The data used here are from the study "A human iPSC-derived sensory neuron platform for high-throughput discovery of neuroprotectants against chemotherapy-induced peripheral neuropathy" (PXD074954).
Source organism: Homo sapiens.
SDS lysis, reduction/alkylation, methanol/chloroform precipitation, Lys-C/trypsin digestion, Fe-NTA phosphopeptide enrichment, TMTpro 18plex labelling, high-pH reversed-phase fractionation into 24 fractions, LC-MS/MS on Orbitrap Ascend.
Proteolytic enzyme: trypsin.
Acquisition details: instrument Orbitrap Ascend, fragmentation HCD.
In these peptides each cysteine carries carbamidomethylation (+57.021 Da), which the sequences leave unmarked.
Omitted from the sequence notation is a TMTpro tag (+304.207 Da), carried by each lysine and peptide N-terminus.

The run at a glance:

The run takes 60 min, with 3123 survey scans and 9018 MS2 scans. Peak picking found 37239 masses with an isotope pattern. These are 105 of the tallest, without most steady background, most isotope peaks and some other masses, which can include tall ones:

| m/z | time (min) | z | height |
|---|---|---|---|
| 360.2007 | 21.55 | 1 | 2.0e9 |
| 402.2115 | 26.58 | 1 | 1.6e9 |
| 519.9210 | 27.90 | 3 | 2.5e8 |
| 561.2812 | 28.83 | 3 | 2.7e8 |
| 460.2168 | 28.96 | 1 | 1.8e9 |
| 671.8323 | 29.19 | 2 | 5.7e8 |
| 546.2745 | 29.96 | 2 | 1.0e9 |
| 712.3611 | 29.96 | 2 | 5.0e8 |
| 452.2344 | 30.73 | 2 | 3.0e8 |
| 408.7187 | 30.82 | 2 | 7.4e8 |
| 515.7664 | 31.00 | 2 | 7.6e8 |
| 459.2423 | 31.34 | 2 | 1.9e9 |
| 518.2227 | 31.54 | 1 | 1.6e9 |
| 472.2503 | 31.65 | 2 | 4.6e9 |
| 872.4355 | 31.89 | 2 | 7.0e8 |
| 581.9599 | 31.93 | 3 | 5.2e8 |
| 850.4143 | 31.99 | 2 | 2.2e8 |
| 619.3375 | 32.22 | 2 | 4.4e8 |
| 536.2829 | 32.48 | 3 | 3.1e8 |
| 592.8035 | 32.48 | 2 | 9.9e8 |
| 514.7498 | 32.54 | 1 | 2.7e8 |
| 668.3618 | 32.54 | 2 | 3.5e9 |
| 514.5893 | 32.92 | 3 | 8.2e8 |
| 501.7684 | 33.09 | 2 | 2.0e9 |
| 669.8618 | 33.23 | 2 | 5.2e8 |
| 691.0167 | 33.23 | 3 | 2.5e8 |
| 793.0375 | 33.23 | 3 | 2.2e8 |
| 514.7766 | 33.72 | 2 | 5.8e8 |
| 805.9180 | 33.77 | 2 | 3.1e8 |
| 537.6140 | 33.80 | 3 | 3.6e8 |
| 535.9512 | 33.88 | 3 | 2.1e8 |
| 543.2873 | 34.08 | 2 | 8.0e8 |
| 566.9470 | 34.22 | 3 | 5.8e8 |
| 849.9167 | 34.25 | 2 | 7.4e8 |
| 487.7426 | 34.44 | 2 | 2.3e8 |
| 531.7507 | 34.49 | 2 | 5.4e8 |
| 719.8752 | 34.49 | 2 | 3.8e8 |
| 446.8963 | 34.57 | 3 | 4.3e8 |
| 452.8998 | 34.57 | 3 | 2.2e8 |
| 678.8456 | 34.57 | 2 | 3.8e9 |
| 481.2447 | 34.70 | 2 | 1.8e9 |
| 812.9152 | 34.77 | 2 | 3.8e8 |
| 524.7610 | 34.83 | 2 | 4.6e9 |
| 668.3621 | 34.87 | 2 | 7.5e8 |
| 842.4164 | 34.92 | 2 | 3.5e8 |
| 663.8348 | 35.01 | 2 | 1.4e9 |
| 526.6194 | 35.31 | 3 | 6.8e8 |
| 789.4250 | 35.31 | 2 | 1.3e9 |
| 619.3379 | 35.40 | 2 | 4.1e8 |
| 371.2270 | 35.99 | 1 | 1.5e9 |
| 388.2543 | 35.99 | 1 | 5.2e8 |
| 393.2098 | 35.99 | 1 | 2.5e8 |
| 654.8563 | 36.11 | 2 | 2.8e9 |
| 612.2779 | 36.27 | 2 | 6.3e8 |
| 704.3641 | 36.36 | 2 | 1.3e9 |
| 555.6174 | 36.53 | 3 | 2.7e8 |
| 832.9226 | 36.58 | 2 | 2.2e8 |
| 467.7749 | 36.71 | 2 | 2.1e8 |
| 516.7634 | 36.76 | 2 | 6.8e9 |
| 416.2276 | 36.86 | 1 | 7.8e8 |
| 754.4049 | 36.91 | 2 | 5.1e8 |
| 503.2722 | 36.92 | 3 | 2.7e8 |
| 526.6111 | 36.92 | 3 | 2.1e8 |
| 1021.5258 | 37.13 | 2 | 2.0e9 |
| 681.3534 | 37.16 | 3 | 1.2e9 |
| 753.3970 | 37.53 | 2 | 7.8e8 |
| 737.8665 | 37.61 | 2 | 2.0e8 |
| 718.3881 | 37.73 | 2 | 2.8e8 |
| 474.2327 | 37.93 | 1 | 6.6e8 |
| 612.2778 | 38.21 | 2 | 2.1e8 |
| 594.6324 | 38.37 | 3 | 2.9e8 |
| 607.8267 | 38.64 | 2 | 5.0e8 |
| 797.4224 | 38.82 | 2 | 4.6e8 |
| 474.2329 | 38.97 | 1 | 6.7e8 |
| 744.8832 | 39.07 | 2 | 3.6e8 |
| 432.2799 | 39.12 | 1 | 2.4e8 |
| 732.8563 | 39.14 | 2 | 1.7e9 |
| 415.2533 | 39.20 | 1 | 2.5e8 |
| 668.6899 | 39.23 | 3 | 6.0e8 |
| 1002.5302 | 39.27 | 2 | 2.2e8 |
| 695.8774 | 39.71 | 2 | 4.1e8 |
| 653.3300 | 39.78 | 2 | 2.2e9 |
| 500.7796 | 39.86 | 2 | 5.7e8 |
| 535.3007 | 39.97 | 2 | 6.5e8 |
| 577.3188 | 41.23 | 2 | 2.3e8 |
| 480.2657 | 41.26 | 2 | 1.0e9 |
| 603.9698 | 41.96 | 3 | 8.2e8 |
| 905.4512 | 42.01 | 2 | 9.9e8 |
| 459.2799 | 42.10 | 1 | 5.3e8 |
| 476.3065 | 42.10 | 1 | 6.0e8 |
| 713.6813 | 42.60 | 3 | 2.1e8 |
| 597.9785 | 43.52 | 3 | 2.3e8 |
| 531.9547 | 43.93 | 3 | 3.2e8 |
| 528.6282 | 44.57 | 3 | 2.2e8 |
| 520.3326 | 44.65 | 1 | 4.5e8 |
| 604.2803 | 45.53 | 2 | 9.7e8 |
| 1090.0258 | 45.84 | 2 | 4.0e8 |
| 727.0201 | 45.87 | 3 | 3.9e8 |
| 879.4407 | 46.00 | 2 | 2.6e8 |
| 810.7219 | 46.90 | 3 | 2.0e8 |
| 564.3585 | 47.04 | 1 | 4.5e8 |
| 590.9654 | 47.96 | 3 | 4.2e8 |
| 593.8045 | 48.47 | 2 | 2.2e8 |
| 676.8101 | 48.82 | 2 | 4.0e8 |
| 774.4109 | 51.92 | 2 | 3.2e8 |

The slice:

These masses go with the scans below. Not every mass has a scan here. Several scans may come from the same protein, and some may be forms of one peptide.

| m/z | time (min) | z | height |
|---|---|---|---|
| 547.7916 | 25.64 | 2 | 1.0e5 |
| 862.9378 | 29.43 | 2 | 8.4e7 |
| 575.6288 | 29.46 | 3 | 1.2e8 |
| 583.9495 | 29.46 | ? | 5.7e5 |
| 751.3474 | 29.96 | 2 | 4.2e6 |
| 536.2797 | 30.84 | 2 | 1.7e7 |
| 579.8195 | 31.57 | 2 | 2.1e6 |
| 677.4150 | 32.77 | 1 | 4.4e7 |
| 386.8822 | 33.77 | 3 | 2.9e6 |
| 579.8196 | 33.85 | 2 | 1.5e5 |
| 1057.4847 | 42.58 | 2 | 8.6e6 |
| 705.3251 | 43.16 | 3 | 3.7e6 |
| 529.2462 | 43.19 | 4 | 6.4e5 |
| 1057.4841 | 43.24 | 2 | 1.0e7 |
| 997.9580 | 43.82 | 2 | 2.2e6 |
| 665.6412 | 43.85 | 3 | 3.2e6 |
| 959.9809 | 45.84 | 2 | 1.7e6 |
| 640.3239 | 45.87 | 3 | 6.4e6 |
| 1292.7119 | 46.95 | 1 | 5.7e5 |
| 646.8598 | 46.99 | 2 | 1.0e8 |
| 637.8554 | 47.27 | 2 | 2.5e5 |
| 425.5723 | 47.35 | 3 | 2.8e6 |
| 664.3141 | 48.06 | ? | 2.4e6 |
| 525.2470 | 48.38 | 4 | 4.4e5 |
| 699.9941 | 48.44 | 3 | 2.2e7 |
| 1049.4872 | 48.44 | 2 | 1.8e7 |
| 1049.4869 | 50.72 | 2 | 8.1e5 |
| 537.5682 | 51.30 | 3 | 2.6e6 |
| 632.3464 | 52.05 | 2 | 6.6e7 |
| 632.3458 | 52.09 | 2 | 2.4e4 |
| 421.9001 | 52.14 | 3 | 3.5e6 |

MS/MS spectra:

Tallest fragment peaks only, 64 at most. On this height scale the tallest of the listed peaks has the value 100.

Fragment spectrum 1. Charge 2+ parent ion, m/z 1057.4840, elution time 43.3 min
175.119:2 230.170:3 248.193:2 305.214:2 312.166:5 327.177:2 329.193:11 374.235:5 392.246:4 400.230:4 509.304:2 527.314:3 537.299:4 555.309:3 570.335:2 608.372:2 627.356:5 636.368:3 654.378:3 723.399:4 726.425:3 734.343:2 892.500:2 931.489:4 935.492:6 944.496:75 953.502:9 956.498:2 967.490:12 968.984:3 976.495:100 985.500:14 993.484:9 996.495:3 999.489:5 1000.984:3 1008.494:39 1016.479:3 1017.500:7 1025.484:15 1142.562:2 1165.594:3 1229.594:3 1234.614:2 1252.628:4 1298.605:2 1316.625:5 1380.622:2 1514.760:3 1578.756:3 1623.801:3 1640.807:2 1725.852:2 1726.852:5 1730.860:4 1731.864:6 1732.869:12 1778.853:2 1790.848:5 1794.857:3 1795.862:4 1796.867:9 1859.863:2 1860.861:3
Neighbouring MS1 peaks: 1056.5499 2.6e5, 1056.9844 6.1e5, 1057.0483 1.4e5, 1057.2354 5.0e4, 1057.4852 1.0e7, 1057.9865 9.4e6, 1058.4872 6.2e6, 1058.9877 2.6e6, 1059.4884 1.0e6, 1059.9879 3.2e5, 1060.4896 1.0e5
Interpretation: SYVS[Phospho]SGEM[Oxidation]M[Oxidation]VGGLAPGR
Confidence in the match: about even
Could also be: S[Phospho]YVSSGEM[Oxidation]M[Oxidation]VGGLAPGR, about even; SYVSS[Phospho]GEM[Oxidation]M[Oxidation]VGGLAPGR, less likely
The site of the modification is ambiguous.
From: Glial fibrillary acidic protein (GFAP, P14136)
Assigned peaks (first sequence): y1 (175.12); y3 (329.19); y4 (400.23); y6 (570.34); y7 (627.36); y8 (726.43); b1 (392.25); b2 (555.31); b3 (654.38); y3-NH3 (312.17); y10-CH4SO (956.50); y12-CH4SO (1142.56); y13-CH4SO (1229.59); b2-H2O (537.30); b3-H2O (636.37); b4-H3PO4 (723.40); b7-H3PO4 (996.50); a2 (527.31); precursor-H3PO4²⁺ (1008.49); precursor-CH4SO²⁺ (1025.48); intact tag (305.21)

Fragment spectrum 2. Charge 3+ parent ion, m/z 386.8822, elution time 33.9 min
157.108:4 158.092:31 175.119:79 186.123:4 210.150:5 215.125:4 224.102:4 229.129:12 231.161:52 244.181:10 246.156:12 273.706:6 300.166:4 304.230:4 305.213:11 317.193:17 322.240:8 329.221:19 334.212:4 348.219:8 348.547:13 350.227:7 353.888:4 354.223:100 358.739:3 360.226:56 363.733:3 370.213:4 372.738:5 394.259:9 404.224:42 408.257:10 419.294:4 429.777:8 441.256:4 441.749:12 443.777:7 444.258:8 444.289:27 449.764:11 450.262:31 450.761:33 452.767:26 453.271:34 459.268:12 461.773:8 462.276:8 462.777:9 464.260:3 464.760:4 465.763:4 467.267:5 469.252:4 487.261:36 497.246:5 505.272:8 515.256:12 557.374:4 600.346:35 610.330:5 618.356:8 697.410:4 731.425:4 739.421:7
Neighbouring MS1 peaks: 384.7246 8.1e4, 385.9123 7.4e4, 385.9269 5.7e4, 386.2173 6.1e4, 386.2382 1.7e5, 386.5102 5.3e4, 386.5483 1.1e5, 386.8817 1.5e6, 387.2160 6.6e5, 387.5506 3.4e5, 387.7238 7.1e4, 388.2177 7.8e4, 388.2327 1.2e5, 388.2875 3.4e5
Interpretation: RIT[Phospho]SAAR
Confidence in the match: almost certain
From: Glial fibrillary acidic protein (GFAP, P14136)
Assigned peaks: y1 (175.12); y2 (246.16); y3 (317.19); y4 (404.22); b1²⁺ (231.16); y1-H2O (157.11); y1-NH3 (158.09); y2-NH3 (229.13); y3-NH3 (300.17); y5-H3PO4 (487.26); y6-H3PO4 (600.35); b2-NH3 (557.37); b3-H3PO4²⁺ (329.22); b4-H3PO4²⁺ (372.74); b5-H3PO4²⁺ (408.26); b6-H3PO4²⁺ (443.78); precursor-H3PO4³⁺ (354.22); intact tag (305.21)

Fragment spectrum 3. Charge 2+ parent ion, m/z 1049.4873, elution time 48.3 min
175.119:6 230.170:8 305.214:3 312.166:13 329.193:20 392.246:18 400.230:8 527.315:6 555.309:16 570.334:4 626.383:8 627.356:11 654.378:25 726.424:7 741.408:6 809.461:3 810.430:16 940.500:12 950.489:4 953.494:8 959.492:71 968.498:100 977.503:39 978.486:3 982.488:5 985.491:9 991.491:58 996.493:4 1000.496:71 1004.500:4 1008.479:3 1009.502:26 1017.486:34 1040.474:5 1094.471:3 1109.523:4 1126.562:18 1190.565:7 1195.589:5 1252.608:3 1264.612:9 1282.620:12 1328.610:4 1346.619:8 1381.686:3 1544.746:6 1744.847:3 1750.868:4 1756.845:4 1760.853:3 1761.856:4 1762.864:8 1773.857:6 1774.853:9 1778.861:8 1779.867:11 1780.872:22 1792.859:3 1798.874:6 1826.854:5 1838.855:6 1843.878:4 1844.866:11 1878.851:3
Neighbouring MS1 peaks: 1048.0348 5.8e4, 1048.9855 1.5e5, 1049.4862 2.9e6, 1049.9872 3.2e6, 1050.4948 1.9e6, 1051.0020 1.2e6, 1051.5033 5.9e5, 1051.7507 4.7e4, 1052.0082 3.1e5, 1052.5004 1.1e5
Interpretation: SYVSS[Phospho]GEMM[Oxidation]VGGLAPGR
Confidence in the match: about even
Could also be: SYVSS[Phospho]GEM[Oxidation]MVGGLAPGR, about even
The site of the modification is ambiguous.
From: Glial fibrillary acidic protein (GFAP, P14136)
Assigned peaks (first sequence): y1 (175.12); y3 (329.19); y4 (400.23); y6 (570.33); y7 (627.36); y8 (726.42); y10 (1004.50); y12 (1190.57); b1 (392.25); b2 (555.31); b3 (654.38); b4 (741.41); b7 (1094.47); y3-NH3 (312.17); y9-CH4SO (809.46); y10-CH4SO (940.50); y12-CH4SO (1126.56); y14-H3PO4 (1346.62); b5-H3PO4 (810.43); b7-H3PO4 (996.49); a2 (527.32); a3 (626.38); precursor-H3PO4²⁺ (1000.50); precursor-CH4SO²⁺ (1017.49); precursor-H2O²⁺ (1040.47); intact tag (305.21)

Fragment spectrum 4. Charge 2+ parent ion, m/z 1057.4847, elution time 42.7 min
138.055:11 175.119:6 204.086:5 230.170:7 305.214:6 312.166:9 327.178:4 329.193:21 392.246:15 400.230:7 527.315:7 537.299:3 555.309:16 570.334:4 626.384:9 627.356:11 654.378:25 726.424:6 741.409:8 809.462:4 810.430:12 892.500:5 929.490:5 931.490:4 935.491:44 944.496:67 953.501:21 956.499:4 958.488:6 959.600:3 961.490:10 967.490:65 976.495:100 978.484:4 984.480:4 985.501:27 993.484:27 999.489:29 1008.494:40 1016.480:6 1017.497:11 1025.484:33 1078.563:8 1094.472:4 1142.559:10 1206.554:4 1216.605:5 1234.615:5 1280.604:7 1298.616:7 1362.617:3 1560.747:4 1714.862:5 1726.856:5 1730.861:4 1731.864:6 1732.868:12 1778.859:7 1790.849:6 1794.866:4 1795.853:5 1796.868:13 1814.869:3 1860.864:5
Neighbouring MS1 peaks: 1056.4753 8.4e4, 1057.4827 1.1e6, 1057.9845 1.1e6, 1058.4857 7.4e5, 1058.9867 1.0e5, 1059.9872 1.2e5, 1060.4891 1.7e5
Interpretation: SYVSS[Phospho]GEM[Oxidation]M[Oxidation]VGGLAPGR
Confidence in the match: almost certain
From: Glial fibrillary acidic protein (GFAP, P14136)
Assigned peaks: y1 (175.12); y3 (329.19); y4 (400.23); y6 (570.33); y7 (627.36); y8 (726.42); y12 (1206.55); b1 (392.25); b2 (555.31); b3 (654.38); b4 (741.41); b7 (1094.47); y3-NH3 (312.17); y9-CH4SO (809.46); y10-CH4SO (956.50); y12-CH4SO (1142.56); y14-H3PO4 (1362.62); b2-H2O (537.30); b5-H3PO4 (810.43); a2 (527.32); a3 (626.38); precursor-H3PO4²⁺ (1008.49); precursor-CH4SO²⁺ (1025.48); intact tag (305.21)

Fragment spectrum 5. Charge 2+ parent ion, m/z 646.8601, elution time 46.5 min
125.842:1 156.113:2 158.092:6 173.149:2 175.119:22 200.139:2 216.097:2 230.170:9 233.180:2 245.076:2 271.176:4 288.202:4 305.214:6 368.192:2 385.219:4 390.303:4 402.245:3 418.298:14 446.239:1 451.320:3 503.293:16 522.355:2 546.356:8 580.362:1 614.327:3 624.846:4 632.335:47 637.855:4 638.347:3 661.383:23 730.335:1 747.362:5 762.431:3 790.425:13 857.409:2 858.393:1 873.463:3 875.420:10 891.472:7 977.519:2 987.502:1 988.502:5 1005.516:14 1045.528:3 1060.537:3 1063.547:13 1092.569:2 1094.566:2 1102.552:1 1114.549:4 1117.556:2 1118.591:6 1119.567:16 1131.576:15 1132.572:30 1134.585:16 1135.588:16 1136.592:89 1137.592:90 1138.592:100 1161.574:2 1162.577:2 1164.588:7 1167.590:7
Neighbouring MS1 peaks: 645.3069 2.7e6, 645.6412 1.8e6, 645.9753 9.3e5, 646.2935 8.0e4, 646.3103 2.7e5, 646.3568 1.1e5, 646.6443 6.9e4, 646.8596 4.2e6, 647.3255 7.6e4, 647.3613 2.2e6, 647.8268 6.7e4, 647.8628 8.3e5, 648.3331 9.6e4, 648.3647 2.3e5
Interpretation: LQDETNLR
Confidence in the match: almost certain
From: Glial fibrillary acidic protein (GFAP, P14136)
Assigned peaks: y1 (175.12); y2 (288.20); y3 (402.25); y4 (503.29); y5 (632.34); y6 (747.36); y7 (875.42); b1 (418.30); b2 (546.36); b3 (661.38); b4 (790.43); b5 (891.47); b6 (1005.52); b7 (1118.59); y1-NH3 (158.09); y2-NH3 (271.18); y3-NH3 (385.22); y5-H2O (614.33); y6-NH3 (730.34); y7-H2O (857.41); y7-NH3 (858.39); b5-H2O (873.46); b6-H2O (987.50); a1 (390.30); a4 (762.43); a6 (977.52); precursor-H2O²⁺ (637.86); precursor-NH3²⁺ (638.35); intact tag (305.21)

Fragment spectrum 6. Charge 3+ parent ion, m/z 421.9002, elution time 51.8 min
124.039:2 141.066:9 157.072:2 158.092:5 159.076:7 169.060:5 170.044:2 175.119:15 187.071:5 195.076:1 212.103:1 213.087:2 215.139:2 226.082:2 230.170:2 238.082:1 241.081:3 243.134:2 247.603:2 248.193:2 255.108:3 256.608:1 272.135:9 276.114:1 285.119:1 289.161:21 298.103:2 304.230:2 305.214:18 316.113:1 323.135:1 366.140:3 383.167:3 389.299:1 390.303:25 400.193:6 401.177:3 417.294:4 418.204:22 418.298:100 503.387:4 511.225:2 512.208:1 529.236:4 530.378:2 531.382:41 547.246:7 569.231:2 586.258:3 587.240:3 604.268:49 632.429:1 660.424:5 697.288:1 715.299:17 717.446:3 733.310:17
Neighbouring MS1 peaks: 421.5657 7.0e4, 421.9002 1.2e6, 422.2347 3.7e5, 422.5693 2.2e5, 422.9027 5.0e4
Interpretation: LLEGEENR
Confidence in the match: almost certain
From: Glial fibrillary acidic protein (GFAP, P14136)
Assigned peaks: y1 (175.12); y2 (289.16); y3 (418.20); y4 (547.25); y5 (604.27); y6 (733.31); b1 (418.30); b2 (531.38); b3 (660.42); b4 (717.45); y1-NH3 (158.09); y2-NH3 (272.14); y3-H2O (400.19); y3-NH3 (401.18); y4-H2O (529.24); y5-H2O (586.26); y5-NH3 (587.24); y6-H2O (715.30); a1 (390.30); a2 (503.39); a3 (632.43); internal-EG-CO (159.08); internal-EG-H2O (169.06); internal-EG (187.07); internal-LE-CO (215.14); internal-LE (243.13); internal-EGE-H2O (298.10); internal-EGE (316.11); intact tag (305.21)

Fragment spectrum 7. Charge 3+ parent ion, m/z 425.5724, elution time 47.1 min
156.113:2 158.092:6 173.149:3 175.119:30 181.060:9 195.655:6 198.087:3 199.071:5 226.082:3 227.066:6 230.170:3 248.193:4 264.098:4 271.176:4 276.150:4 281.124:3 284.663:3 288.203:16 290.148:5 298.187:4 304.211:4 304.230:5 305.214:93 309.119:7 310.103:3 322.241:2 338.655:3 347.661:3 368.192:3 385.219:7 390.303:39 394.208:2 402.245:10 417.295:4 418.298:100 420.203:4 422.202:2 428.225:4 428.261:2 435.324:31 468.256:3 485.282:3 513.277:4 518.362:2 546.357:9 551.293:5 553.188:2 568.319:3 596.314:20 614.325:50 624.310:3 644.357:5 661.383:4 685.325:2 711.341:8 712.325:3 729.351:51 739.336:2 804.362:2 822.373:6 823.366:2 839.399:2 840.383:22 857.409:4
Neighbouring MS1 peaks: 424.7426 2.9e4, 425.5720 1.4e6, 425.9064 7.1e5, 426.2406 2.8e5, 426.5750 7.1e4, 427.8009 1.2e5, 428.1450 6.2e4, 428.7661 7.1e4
Relative to scan 5, the neutral mass is about 18.01 Da lighter. The peaks in common include that scan's b1, b2, b3, y1, y2 and y3. Shifted by that mass: that scan's y4 to 485.28, y5 to 614.33, y6 to 729.35, y7 to 857.41.
Interpretation: LQDET[Dehydrated]NLR
Confidence in the match: highly likely
From: Glial fibrillary acidic protein (GFAP, P14136)
Assigned peaks: y1 (175.12); y2 (288.20); y3 (402.25); y4 (485.28); y5 (614.33); y6 (729.35); y7 (857.41); b1 (418.30); b2 (546.36); b3 (661.38); y1-NH3 (158.09); y2-NH3 (271.18); y3-NH3 (385.22); y4-NH3 (468.26); y5-H2O (596.31); y6-H2O (711.34); y6-NH3 (712.33); y7-H2O (839.40); y7-NH3 (840.38); y7-H2O²⁺ (420.20); b3-NH3 (644.36); a1 (390.30); a2 (518.36); internal-T[Dehydrated]N (198.09); intact tag (305.21)

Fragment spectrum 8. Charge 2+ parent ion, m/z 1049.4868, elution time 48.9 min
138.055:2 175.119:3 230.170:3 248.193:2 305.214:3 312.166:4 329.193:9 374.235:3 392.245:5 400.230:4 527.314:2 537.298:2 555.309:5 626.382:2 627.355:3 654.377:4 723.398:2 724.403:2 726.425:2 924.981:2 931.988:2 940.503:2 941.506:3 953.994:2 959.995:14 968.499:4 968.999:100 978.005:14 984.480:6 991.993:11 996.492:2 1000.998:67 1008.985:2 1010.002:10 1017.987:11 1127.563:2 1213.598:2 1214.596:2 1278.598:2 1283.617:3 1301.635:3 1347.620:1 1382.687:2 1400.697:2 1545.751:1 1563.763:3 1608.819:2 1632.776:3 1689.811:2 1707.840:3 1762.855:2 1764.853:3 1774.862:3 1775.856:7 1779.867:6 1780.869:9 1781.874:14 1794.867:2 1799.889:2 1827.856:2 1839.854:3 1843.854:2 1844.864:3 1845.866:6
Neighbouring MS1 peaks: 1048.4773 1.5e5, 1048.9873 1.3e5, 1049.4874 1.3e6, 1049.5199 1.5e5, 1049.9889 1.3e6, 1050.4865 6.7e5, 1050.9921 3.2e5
Interpretation: SYVS[Phospho]SGEM[Oxidation]MVGGLAPGR
Confidence in the match: about even
Could also be: SYVSS[Phospho]GEMM[Oxidation]VGGLAPGR, less likely; SYVSS[Phospho]GEM[Oxidation]MVGGLAPGR, less likely
The site of the modification is ambiguous.
From: Glial fibrillary acidic protein (GFAP, P14136)
Assigned peaks (first sequence): y1 (175.12); y3 (329.19); y4 (400.23); y7 (627.36); y8 (726.43); b1 (392.25); b2 (555.31); b3 (654.38); y3-NH3 (312.17); y10-CH4SO (940.50); y13-CH4SO (1213.60); b2-H2O (537.30); b4-H3PO4 (723.40); b7-H3PO4 (996.49); a2 (527.31); a3 (626.38); intact tag (305.21); y13-CH4SO M+1 (1214.60)

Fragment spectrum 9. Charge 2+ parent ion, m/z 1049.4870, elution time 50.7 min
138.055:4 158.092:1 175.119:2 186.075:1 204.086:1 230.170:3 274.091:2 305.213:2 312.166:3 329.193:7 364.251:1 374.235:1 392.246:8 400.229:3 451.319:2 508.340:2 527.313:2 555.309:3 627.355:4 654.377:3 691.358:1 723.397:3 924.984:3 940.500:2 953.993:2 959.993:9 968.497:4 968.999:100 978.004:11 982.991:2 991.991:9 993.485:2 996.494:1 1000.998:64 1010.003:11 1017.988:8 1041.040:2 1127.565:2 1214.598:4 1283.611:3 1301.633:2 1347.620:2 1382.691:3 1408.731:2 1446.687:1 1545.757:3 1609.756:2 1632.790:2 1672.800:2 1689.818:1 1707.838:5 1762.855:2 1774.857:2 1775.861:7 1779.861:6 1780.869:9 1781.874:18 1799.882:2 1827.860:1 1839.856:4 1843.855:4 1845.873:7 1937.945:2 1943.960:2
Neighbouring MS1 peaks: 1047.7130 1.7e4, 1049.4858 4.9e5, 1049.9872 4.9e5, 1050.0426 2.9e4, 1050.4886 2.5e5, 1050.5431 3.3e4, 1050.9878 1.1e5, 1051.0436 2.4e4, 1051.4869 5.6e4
Interpretation: SYVS[Phospho]SGEM[Oxidation]MVGGLAPGR
Confidence in the match: about even
Could also be: SYVS[Phospho]SGEMM[Oxidation]VGGLAPGR, less likely; SYVSS[Phospho]GEM[Oxidation]MVGGLAPGR, less likely
The site of the modification is ambiguous.
From: Glial fibrillary acidic protein (GFAP, P14136)
Assigned peaks (first sequence): y1 (175.12); y3 (329.19); y4 (400.23); y7 (627.36); b1 (392.25); b2 (555.31); b3 (654.38); y1-NH3 (158.09); y3-NH3 (312.17); y10-CH4SO (940.50); b4-H3PO4 (723.40); b7-H3PO4 (996.49); a1 (364.25); a2 (527.31); intact tag (305.21)

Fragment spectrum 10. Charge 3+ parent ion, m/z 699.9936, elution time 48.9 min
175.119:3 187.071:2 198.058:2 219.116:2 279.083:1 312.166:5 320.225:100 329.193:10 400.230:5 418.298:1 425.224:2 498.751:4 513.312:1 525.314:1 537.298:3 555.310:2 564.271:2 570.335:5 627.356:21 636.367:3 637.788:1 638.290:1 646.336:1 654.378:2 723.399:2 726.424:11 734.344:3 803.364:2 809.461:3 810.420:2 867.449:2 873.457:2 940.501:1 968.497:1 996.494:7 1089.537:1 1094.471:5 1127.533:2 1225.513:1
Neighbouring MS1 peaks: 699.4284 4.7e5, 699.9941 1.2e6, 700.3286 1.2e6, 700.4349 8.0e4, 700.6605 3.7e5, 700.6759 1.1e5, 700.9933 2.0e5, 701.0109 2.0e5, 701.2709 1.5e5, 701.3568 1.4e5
Against scan 4, the neutral mass is about 16.00 Da lighter. Recurring here: that scan's b7, y1, y3, y4, y6, y7 and y8.
Interpretation: S[Phospho]YVSSGEMM[Oxidation]VGGLAPGR
Confidence in the match: about even
Could also be: SYVS[Phospho]SGEMM[Oxidation]VGGLAPGR, less likely; SYVSS[Phospho]GEMM[Oxidation]VGGLAPGR, less likely
The site of the modification is ambiguous.
From: Glial fibrillary acidic protein (GFAP, P14136)
Assigned peaks (first sequence): y1 (175.12); y3 (329.19); y4 (400.23); y5 (513.31); y6 (570.34); y7 (627.36); y8 (726.42); y9 (873.46); b3 (734.34); b7 (1094.47); b8 (1225.51); y3-NH3 (312.17); y9-CH4SO (809.46); y10-CH4SO (940.50); b2-H3PO4 (537.30); b3-H3PO4 (636.37); b4-H3PO4 (723.40); b4-H2O (803.36); b6-H3PO4 (867.45); b7-H3PO4 (996.49); b8-H3PO4 (1127.53); internal-GE (187.07); internal-MM[Oxidation] (279.08)

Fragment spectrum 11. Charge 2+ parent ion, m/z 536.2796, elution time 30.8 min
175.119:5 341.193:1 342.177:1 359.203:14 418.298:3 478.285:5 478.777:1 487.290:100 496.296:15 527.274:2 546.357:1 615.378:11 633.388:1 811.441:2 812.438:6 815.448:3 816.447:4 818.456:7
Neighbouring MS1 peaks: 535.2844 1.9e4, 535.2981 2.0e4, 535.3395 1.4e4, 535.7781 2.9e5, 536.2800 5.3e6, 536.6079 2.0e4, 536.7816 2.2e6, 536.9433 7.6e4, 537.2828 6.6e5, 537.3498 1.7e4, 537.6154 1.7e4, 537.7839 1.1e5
Interpretation: IAGS[Phospho]SPR
Confidence in the match: less likely
Could also be: LAGS[Phospho]SPR, less likely; IAGSS[Phospho]PR, less likely
From: Condensin-2 complex subunit D3 (NCAPD3, P42695) (or a close relative)
Assigned peaks (first sequence): y1 (175.12); y3 (359.20); b1 (418.30); b3 (546.36); y3-H2O (341.19); y3-NH3 (342.18); b4-H3PO4 (615.38); precursor-H3PO4²⁺ (487.29); precursor-H2O²⁺ (527.27)

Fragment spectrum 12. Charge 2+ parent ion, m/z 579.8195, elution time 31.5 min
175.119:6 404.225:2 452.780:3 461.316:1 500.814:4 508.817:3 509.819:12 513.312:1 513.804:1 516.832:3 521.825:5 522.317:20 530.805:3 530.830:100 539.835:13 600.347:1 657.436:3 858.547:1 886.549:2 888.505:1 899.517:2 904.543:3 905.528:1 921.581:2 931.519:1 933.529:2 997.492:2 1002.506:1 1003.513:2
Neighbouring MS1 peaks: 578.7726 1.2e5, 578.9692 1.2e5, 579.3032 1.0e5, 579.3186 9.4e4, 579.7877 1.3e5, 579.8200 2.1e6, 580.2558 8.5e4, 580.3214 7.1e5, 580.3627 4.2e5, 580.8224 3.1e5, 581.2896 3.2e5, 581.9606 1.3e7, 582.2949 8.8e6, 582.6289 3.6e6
Interpretation: RIT[Phospho]SAAR
Confidence in the match: highly likely
From: Glial fibrillary acidic protein (GFAP, P14136)
Assigned peaks: y1 (175.12); y4 (404.23); b1 (461.32); y6-H3PO4 (600.35); b3-H3PO4 (657.44); b6-H3PO4 (886.55); precursor-H3PO4²⁺ (530.83)

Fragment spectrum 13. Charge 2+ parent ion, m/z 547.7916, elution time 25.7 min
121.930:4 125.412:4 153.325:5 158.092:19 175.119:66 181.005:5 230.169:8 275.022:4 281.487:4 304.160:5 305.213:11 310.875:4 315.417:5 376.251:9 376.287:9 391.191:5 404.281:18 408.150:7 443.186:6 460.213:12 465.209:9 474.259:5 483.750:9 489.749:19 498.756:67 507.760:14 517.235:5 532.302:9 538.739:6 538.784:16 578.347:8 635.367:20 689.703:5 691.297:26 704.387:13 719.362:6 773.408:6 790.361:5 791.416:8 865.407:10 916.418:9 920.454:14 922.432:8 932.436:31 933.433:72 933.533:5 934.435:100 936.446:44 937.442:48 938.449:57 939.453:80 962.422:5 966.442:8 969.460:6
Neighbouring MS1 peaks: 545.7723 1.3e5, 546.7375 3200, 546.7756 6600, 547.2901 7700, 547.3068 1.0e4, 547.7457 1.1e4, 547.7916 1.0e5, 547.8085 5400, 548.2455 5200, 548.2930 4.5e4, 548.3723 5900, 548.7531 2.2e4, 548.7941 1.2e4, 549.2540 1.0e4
Interpretation: VSSGS[Dehydrated]SER
Confidence in the match: more likely than not
Could also be: VSSGSS[Dehydrated]ER, less likely
The site of the modification is ambiguous.
From: Cytokine-like nuclear factor N-PAC (GLYR1, Q49A26)
Assigned peaks (first sequence): y1 (175.12); y2 (304.16); y3 (391.19); y4 (460.21); y5 (517.24); y7 (691.30); b1 (404.28); b3 (578.35); b4 (635.37); b5 (704.39); b6 (791.42); b7 (920.45); y1-NH3 (158.09); y4-NH3 (443.19); b6-H2O (773.41); a1 (376.29); precursor-H2O²⁺ (538.78); intact tag (305.21)

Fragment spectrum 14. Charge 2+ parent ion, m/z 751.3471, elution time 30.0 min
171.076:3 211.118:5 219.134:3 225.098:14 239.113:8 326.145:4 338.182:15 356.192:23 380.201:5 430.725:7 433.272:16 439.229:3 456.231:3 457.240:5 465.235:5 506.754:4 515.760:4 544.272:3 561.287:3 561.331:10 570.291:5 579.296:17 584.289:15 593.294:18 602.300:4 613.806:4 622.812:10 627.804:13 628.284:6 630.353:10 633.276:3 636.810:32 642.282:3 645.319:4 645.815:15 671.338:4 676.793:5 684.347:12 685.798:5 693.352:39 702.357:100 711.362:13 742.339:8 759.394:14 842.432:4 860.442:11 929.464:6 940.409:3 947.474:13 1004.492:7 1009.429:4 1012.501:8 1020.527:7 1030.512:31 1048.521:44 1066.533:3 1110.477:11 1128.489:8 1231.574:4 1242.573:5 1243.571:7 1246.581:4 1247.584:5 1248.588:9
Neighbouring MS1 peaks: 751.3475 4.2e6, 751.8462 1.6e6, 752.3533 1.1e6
Interpretation: QQS[Phospho]ETSTHSI
Confidence in the match: almost certain
From: Ras GTPase-activating protein 3 (RASA3, Q14644)
Assigned peaks: y2 (219.13); y3 (356.19); y4 (457.24); y5 (544.27); y6 (645.32); b1 (433.27); b2 (561.33); b8²⁺ (642.28); b9²⁺ (685.80); y3-H2O (338.18); y4-H2O (439.23); b3-H3PO4 (630.35); b4-H3PO4 (759.39); b5-H3PO4 (860.44); b5-H2O (940.41); b6-H3PO4 (947.47); b7-H3PO4 (1048.52); b7-H2O (1128.49); b8-H3PO4²⁺ (593.29); b8-H2O²⁺ (633.28); b9-H3PO4²⁺ (636.81); b9-H2O²⁺ (676.79); precursor-H3PO4²⁺ (702.36); precursor-H2O²⁺ (742.34); internal-TH-CO (211.12); internal-HS (225.10); internal-TH (239.11); internal-STH (326.15)

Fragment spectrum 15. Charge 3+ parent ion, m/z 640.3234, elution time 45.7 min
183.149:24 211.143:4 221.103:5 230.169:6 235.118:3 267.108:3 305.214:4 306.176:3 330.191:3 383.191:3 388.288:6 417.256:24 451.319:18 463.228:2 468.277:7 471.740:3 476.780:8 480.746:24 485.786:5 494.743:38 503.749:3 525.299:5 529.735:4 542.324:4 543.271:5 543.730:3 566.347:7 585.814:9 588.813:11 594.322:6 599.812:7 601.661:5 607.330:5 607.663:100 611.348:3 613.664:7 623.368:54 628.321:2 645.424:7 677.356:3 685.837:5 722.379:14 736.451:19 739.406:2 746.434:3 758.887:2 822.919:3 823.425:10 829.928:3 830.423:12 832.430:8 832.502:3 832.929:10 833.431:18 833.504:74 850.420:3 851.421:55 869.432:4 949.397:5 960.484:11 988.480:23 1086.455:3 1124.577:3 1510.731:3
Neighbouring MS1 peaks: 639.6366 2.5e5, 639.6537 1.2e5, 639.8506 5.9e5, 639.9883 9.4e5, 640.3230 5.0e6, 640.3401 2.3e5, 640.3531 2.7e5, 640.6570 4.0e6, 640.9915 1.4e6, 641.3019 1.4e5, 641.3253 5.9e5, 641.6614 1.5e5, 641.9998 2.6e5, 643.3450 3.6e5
Interpretation: YGS[Phospho]QEHPIGDK
Confidence in the match: almost certain
From: Ras GTPase-activating protein 3 (RASA3, Q14644)
Assigned peaks: y1 (451.32); y2 (566.35); y3 (623.37); y4 (736.45); y5 (833.50); y5²⁺ (417.26); y6²⁺ (485.79); b1 (468.28); b2 (525.30); b5 (949.40); b6 (1086.46); b6²⁺ (543.73); y6-H2O²⁺ (476.78); y10-H3PO4²⁺ (677.36); b3-H3PO4 (594.32); b4-H3PO4 (722.38); b5-H3PO4 (851.42); b6-H3PO4 (988.48); b6-H3PO4²⁺ (494.74); b7-H3PO4²⁺ (543.27); b8-H3PO4²⁺ (599.81); b9-H3PO4²⁺ (628.32); b10-H3PO4²⁺ (685.84); precursor-H3PO4³⁺ (607.66); internal-PI-CO (183.15); internal-PI (211.14); internal-HP (235.12); internal-EH (267.11); internal-PIGD (383.19); intact tag (305.21)

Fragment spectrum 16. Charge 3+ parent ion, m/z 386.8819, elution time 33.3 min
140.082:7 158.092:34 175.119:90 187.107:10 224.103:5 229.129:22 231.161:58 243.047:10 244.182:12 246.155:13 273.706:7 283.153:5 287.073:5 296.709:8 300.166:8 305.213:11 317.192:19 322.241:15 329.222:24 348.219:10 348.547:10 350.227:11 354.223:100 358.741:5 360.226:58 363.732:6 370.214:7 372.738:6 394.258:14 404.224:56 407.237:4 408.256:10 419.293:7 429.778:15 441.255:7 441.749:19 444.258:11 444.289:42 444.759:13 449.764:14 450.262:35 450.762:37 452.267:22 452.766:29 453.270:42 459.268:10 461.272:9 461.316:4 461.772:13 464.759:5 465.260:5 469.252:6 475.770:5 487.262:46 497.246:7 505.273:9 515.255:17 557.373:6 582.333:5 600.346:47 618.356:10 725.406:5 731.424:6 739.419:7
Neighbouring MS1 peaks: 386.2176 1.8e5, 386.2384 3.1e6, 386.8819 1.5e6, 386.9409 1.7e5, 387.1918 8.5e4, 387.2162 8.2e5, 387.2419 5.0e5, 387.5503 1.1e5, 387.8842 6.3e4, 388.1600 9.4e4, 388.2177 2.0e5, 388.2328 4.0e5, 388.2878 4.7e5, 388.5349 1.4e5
Same neutral mass as scan 12, in a different charge state, but 2 min later. Recurring here: scan 12's b1, y1 and y4.
Interpretation: RIT[Phospho]SAAR
Confidence in the match: almost certain
From: Glial fibrillary acidic protein (GFAP, P14136)
Assigned peaks: y1 (175.12); y2 (246.16); y3 (317.19); y4 (404.22); b1 (461.32); b1²⁺ (231.16); y1-NH3 (158.09); y2-NH3 (229.13); y3-NH3 (300.17); y5-H3PO4 (487.26); y6-H3PO4 (600.35); b2-NH3 (557.37); b3-H3PO4²⁺ (329.22); b4-H3PO4²⁺ (372.74); b5-H3PO4²⁺ (408.26); precursor-H3PO4³⁺ (354.22); intact tag (305.21)

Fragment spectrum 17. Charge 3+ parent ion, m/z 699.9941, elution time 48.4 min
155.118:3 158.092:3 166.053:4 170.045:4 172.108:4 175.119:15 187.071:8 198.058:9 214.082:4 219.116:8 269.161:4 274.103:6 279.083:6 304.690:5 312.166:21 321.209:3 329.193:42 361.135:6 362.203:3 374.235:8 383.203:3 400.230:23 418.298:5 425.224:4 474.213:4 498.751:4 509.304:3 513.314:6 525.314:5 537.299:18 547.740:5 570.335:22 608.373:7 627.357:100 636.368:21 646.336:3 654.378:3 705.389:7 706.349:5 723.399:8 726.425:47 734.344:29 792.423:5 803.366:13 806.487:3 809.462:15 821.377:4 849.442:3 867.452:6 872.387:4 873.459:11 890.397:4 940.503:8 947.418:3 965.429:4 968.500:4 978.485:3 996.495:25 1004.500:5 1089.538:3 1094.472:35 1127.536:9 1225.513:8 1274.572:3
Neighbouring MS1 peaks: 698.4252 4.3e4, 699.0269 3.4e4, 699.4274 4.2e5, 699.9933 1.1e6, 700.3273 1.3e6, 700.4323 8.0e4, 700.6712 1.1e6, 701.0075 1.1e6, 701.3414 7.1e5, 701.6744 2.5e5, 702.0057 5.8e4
Relative to scan 4, the neutral mass is about 15.99 Da lighter. Shared peaks include that scan's b7, y1, y3, y4, y6, y7 and y8.
Interpretation: S[Phospho]YVSSGEMM[Oxidation]VGGLAPGR
Confidence in the match: almost certain
From: Glial fibrillary acidic protein (GFAP, P14136)
Assigned peaks: y1 (175.12); y3 (329.19); y4 (400.23); y5 (513.31); y6 (570.34); y7 (627.36); y8 (726.43); y9 (873.46); y10 (1004.50); b3 (734.34); b4 (821.38); b6 (965.43); b7 (1094.47); b8 (1225.51); y1-NH3 (158.09); y3-NH3 (312.17); y4-NH3 (383.20); y9-CH4SO (809.46); y10-CH4SO (940.50); b2-H3PO4 (537.30); b3-H3PO4 (636.37); b4-H3PO4 (723.40); b4-H2O (803.37); b5-H2O (890.40); b6-H3PO4 (867.45); b6-H2O (947.42); b7-H3PO4 (996.50); b8-H3PO4 (1127.54); b9-H3PO4 (1274.57); a3 (706.35); internal-GE (187.07); internal-SGE (274.10); internal-MM[Oxidation] (279.08); internal-SSGE (361.14)

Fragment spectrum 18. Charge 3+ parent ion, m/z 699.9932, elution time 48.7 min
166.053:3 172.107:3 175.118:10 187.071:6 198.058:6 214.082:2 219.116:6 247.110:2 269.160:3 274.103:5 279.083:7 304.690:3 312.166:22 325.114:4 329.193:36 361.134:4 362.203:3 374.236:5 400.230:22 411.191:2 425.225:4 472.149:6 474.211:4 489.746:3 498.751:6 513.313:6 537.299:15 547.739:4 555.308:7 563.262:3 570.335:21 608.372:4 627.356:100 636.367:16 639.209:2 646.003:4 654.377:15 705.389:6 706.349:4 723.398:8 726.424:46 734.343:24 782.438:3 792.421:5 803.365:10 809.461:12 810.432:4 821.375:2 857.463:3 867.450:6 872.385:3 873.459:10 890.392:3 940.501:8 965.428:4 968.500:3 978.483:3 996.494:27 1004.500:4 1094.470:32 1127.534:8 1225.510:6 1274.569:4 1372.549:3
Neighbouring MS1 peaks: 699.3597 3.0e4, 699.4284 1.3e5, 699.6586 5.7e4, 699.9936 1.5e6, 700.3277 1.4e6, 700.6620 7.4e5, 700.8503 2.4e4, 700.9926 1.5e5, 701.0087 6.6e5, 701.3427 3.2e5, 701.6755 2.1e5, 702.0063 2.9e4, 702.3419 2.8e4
The same precursor as scan 17 and at about the same time. Shared peaks include that scan's y3, y4, y5, y6, y7, y8, y9 and y10.
Interpretation: S[Phospho]YVSSGEMM[Oxidation]VGGLAPGR
Confidence in the match: almost certain
From: Glial fibrillary acidic protein (GFAP, P14136)
Assigned peaks: y1 (175.12); y3 (329.19); y4 (400.23); y5 (513.31); y6 (570.34); y7 (627.36); y8 (726.42); y9 (873.46); y10 (1004.50); b3 (734.34); b4 (821.38); b6 (965.43); b7 (1094.47); b8 (1225.51); b9 (1372.55); y3-NH3 (312.17); y9-CH4SO (809.46); y10-CH4SO (940.50); b2-H3PO4 (537.30); b3-H3PO4 (636.37); b4-H3PO4 (723.40); b4-H2O (803.37); b5-H3PO4 (810.43); b5-H2O (890.39); b6-H3PO4 (867.45); b7-H3PO4 (996.49); b8-H3PO4 (1127.53); b9-H3PO4 (1274.57); a3 (706.35); internal-GE (187.07); internal-M[Oxidation]V-CO (219.12); internal-M[Oxidation]V (247.11); internal-SGE (274.10); internal-MM[Oxidation] (279.08); internal-SSGE (361.13)

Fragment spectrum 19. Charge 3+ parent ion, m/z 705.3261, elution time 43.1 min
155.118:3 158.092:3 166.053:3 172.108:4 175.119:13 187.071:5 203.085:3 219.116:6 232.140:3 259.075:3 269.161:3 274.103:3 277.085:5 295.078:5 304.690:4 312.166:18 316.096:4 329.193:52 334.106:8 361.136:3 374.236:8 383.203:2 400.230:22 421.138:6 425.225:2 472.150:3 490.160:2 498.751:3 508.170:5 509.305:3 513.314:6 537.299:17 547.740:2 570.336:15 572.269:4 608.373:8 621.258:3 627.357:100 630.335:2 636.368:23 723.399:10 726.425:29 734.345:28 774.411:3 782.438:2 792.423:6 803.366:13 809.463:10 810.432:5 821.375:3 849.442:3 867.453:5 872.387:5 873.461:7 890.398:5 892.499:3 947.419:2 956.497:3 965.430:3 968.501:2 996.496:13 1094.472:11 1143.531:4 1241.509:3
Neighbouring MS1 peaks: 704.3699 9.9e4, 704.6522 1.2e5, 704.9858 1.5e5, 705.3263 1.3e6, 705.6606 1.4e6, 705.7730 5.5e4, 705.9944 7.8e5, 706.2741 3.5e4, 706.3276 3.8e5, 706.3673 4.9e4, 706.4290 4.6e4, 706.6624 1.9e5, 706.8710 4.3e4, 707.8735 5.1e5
The same neutral mass as scan 4, at another charge and at about the same time. A modification may sit on another residue here, which would move the fragments between the two sites. Recurring here: scan 4's b7, y1, y3, y4, y6, y7 and y8.
Interpretation: S[Phospho]YVSSGEM[Oxidation]M[Oxidation]VGGLAPGR
Confidence in the match: almost certain
From: Glial fibrillary acidic protein (GFAP, P14136)
Assigned peaks: y1 (175.12); y2 (232.14); y3 (329.19); y4 (400.23); y5 (513.31); y6 (570.34); y7 (627.36); y8 (726.43); y9 (873.46); b3 (734.35); b4 (821.38); b6 (965.43); b7 (1094.47); b8 (1241.51); y1-NH3 (158.09); y3-NH3 (312.17); y4-NH3 (383.20); y9-CH4SO (809.46); y10-CH4SO (956.50); b2-H3PO4 (537.30); b3-H3PO4 (636.37); b4-H3PO4 (723.40); b4-H2O (803.37); b5-H3PO4 (810.43); b5-H2O (890.40); b6-H3PO4 (867.45); b6-H2O (947.42); b7-H3PO4 (996.50); b8-H3PO4 (1143.53); internal-GE (187.07); internal-EM[Oxidation]-H2O (259.08); internal-SGE (274.10); internal-EM[Oxidation] (277.09); internal-M[Oxidation]M[Oxidation] (295.08); internal-GEM[Oxidation]-H2O (316.10); internal-GEM[Oxidation] (334.11); internal-SSGE (361.14); internal-SGEM[Oxidation] (421.14)

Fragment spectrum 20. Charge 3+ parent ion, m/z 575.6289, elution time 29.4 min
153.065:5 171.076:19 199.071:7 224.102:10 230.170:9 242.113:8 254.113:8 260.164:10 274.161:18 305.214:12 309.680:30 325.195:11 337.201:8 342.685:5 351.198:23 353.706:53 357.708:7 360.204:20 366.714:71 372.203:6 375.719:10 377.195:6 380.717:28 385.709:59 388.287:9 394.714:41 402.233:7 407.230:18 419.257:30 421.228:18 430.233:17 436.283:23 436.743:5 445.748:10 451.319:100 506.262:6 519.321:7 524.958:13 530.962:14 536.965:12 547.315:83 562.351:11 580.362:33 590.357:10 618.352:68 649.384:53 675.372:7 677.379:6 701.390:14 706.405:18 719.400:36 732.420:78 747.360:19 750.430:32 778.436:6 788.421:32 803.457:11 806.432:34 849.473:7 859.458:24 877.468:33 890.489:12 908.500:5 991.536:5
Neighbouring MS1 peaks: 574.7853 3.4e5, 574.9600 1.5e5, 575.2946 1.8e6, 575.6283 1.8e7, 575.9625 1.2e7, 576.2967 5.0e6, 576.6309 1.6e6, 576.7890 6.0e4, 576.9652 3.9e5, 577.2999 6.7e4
Interpretation: NQATSATS[Phospho]EK
Confidence in the match: almost certain
From: Centrosomal protein of 170 kDa (CEP170, Q5SW79)
Assigned peaks: y1 (451.32); y2 (580.36); y3 (747.36); b1 (419.26); b2 (547.32); b3 (618.35); b4 (719.40); b5 (806.43); b6 (877.47); y2-H2O (562.35); y3-H3PO4 (649.38); y3-H3PO4²⁺ (325.20); y4-H3PO4 (750.43); y4-H3PO4²⁺ (375.72); y6-H3PO4 (908.50); b4-H2O (701.39); b5-H2O (788.42); b6-H2O (859.46); a2 (519.32); a3 (590.36); a5 (778.44); a6 (849.47); intact tag (305.21)

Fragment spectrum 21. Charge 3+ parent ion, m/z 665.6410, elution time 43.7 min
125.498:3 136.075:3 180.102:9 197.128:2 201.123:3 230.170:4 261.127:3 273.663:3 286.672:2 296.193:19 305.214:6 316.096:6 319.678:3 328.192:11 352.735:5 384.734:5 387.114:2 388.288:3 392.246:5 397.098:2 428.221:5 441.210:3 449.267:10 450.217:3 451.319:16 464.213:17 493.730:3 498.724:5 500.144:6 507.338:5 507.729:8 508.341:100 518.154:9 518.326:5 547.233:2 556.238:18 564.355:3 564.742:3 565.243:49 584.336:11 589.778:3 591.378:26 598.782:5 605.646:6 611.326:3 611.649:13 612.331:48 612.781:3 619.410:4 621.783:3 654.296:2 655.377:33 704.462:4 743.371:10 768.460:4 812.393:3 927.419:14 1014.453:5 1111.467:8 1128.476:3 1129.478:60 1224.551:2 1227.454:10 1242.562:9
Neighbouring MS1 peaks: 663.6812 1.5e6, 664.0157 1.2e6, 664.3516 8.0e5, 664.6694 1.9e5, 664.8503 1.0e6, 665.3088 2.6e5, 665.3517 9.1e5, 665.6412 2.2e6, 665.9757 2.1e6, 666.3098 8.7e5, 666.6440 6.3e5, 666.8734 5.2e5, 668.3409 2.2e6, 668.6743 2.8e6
Interpretation: SGYMS[Phospho]DSDLM[Oxidation]GK
Confidence in the match: almost certain
From: Neuron navigator 1 (NAV1, Q8NEY1)
Assigned peaks: y1 (451.32); y2 (508.34); y3 (655.38); y3²⁺ (328.19); y4 (768.46); y4²⁺ (384.73); b1 (392.25); b2 (449.27); b3 (612.33); b4 (743.37); b8 (1227.45); y3-CH4SO (591.38); y3-CH4SO²⁺ (296.19); y3-NH3²⁺ (319.68); y4-CH4SO (704.46); y4-CH4SO²⁺ (352.74); b5-H3PO4 (812.39); b6-H3PO4 (927.42); b7-H3PO4 (1014.45); b8-H3PO4 (1129.48); b9-H3PO4 (1242.56); a3 (584.34); internal-LM[Oxidation] (261.13); immonium Y (136.08); intact tag (305.21)

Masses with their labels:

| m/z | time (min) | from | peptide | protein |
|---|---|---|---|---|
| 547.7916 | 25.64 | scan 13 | VSSGS[Dehydrated]SER (site uncertain) | GLYR1 |
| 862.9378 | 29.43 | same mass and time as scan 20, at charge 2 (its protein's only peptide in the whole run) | NQATSATS[Phospho]EK | CEP170 (rests on one peptide) |
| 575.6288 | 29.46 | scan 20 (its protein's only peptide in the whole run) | NQATSATS[Phospho]EK | CEP170 (rests on one peptide) |
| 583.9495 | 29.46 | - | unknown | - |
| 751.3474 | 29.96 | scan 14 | QQS[Phospho]ETSTHSI | RASA3 |
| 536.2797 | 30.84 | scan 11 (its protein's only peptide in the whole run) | IAGS[Phospho]SPR (site uncertain) | NCAPD3 (or a close relative) (rests on one peptide) |
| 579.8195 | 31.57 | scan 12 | RIT[Phospho]SAAR | GFAP |
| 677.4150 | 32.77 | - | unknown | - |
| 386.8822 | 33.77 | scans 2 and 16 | RIT[Phospho]SAAR | GFAP |
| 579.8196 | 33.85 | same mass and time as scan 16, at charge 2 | RIT[Phospho]SAAR | GFAP |
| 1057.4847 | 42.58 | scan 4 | SYVSS[Phospho]GEM[Oxidation]M[Oxidation]VGGLAPGR | GFAP |
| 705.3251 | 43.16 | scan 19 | S[Phospho]YVSSGEM[Oxidation]M[Oxidation]VGGLAPGR | GFAP |
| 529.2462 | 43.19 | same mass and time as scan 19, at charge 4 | S[Phospho]YVSSGEM[Oxidation]M[Oxidation]VGGLAPGR | GFAP |
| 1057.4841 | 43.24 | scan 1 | SYVS[Phospho]SGEM[Oxidation]M[Oxidation]VGGLAPGR (site uncertain) | GFAP |
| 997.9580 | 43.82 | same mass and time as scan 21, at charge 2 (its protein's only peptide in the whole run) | SGYMS[Phospho]DSDLM[Oxidation]GK | NAV1 (rests on one peptide) |
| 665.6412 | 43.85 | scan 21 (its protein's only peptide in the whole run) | SGYMS[Phospho]DSDLM[Oxidation]GK | NAV1 (rests on one peptide) |
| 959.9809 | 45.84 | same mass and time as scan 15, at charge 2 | YGS[Phospho]QEHPIGDK | RASA3 |
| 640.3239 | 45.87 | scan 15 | YGS[Phospho]QEHPIGDK | RASA3 |
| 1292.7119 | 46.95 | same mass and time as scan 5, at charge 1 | LQDETNLR | GFAP |
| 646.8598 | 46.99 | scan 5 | LQDETNLR | GFAP |
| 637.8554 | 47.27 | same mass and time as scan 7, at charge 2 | LQDET[Dehydrated]NLR | GFAP |
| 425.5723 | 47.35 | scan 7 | LQDET[Dehydrated]NLR | GFAP |
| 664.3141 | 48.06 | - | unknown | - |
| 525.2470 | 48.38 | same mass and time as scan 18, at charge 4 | S[Phospho]YVSSGEMM[Oxidation]VGGLAPGR | GFAP |
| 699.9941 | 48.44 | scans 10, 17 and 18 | S[Phospho]YVSSGEMM[Oxidation]VGGLAPGR | GFAP |
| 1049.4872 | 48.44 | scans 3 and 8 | SYVSS[Phospho]GEMM[Oxidation]VGGLAPGR (site uncertain) | GFAP |
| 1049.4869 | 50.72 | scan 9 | SYVS[Phospho]SGEM[Oxidation]MVGGLAPGR (site uncertain) | GFAP |
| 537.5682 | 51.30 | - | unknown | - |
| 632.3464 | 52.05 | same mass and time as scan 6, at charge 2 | LLEGEENR | GFAP |
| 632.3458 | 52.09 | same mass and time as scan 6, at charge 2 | LLEGEENR | GFAP |
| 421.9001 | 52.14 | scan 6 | LLEGEENR | GFAP |

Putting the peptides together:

- Scans 1, 2, 3, 4, 5, 6, 7, 8, 9, 10, 12, 16, 17, 18 and 19: 4 peptides of Glial fibrillary acidic protein (GFAP, P14136). These scans cover residues 5-11, 13-29, 155-162 and 369-376 of its 432 residues.
- Scans 14 and 15: 2 peptides of Ras GTPase-activating protein 3 (RASA3, Q14644). These scans cover residues 807-817 and 825-834 of its 834 residues.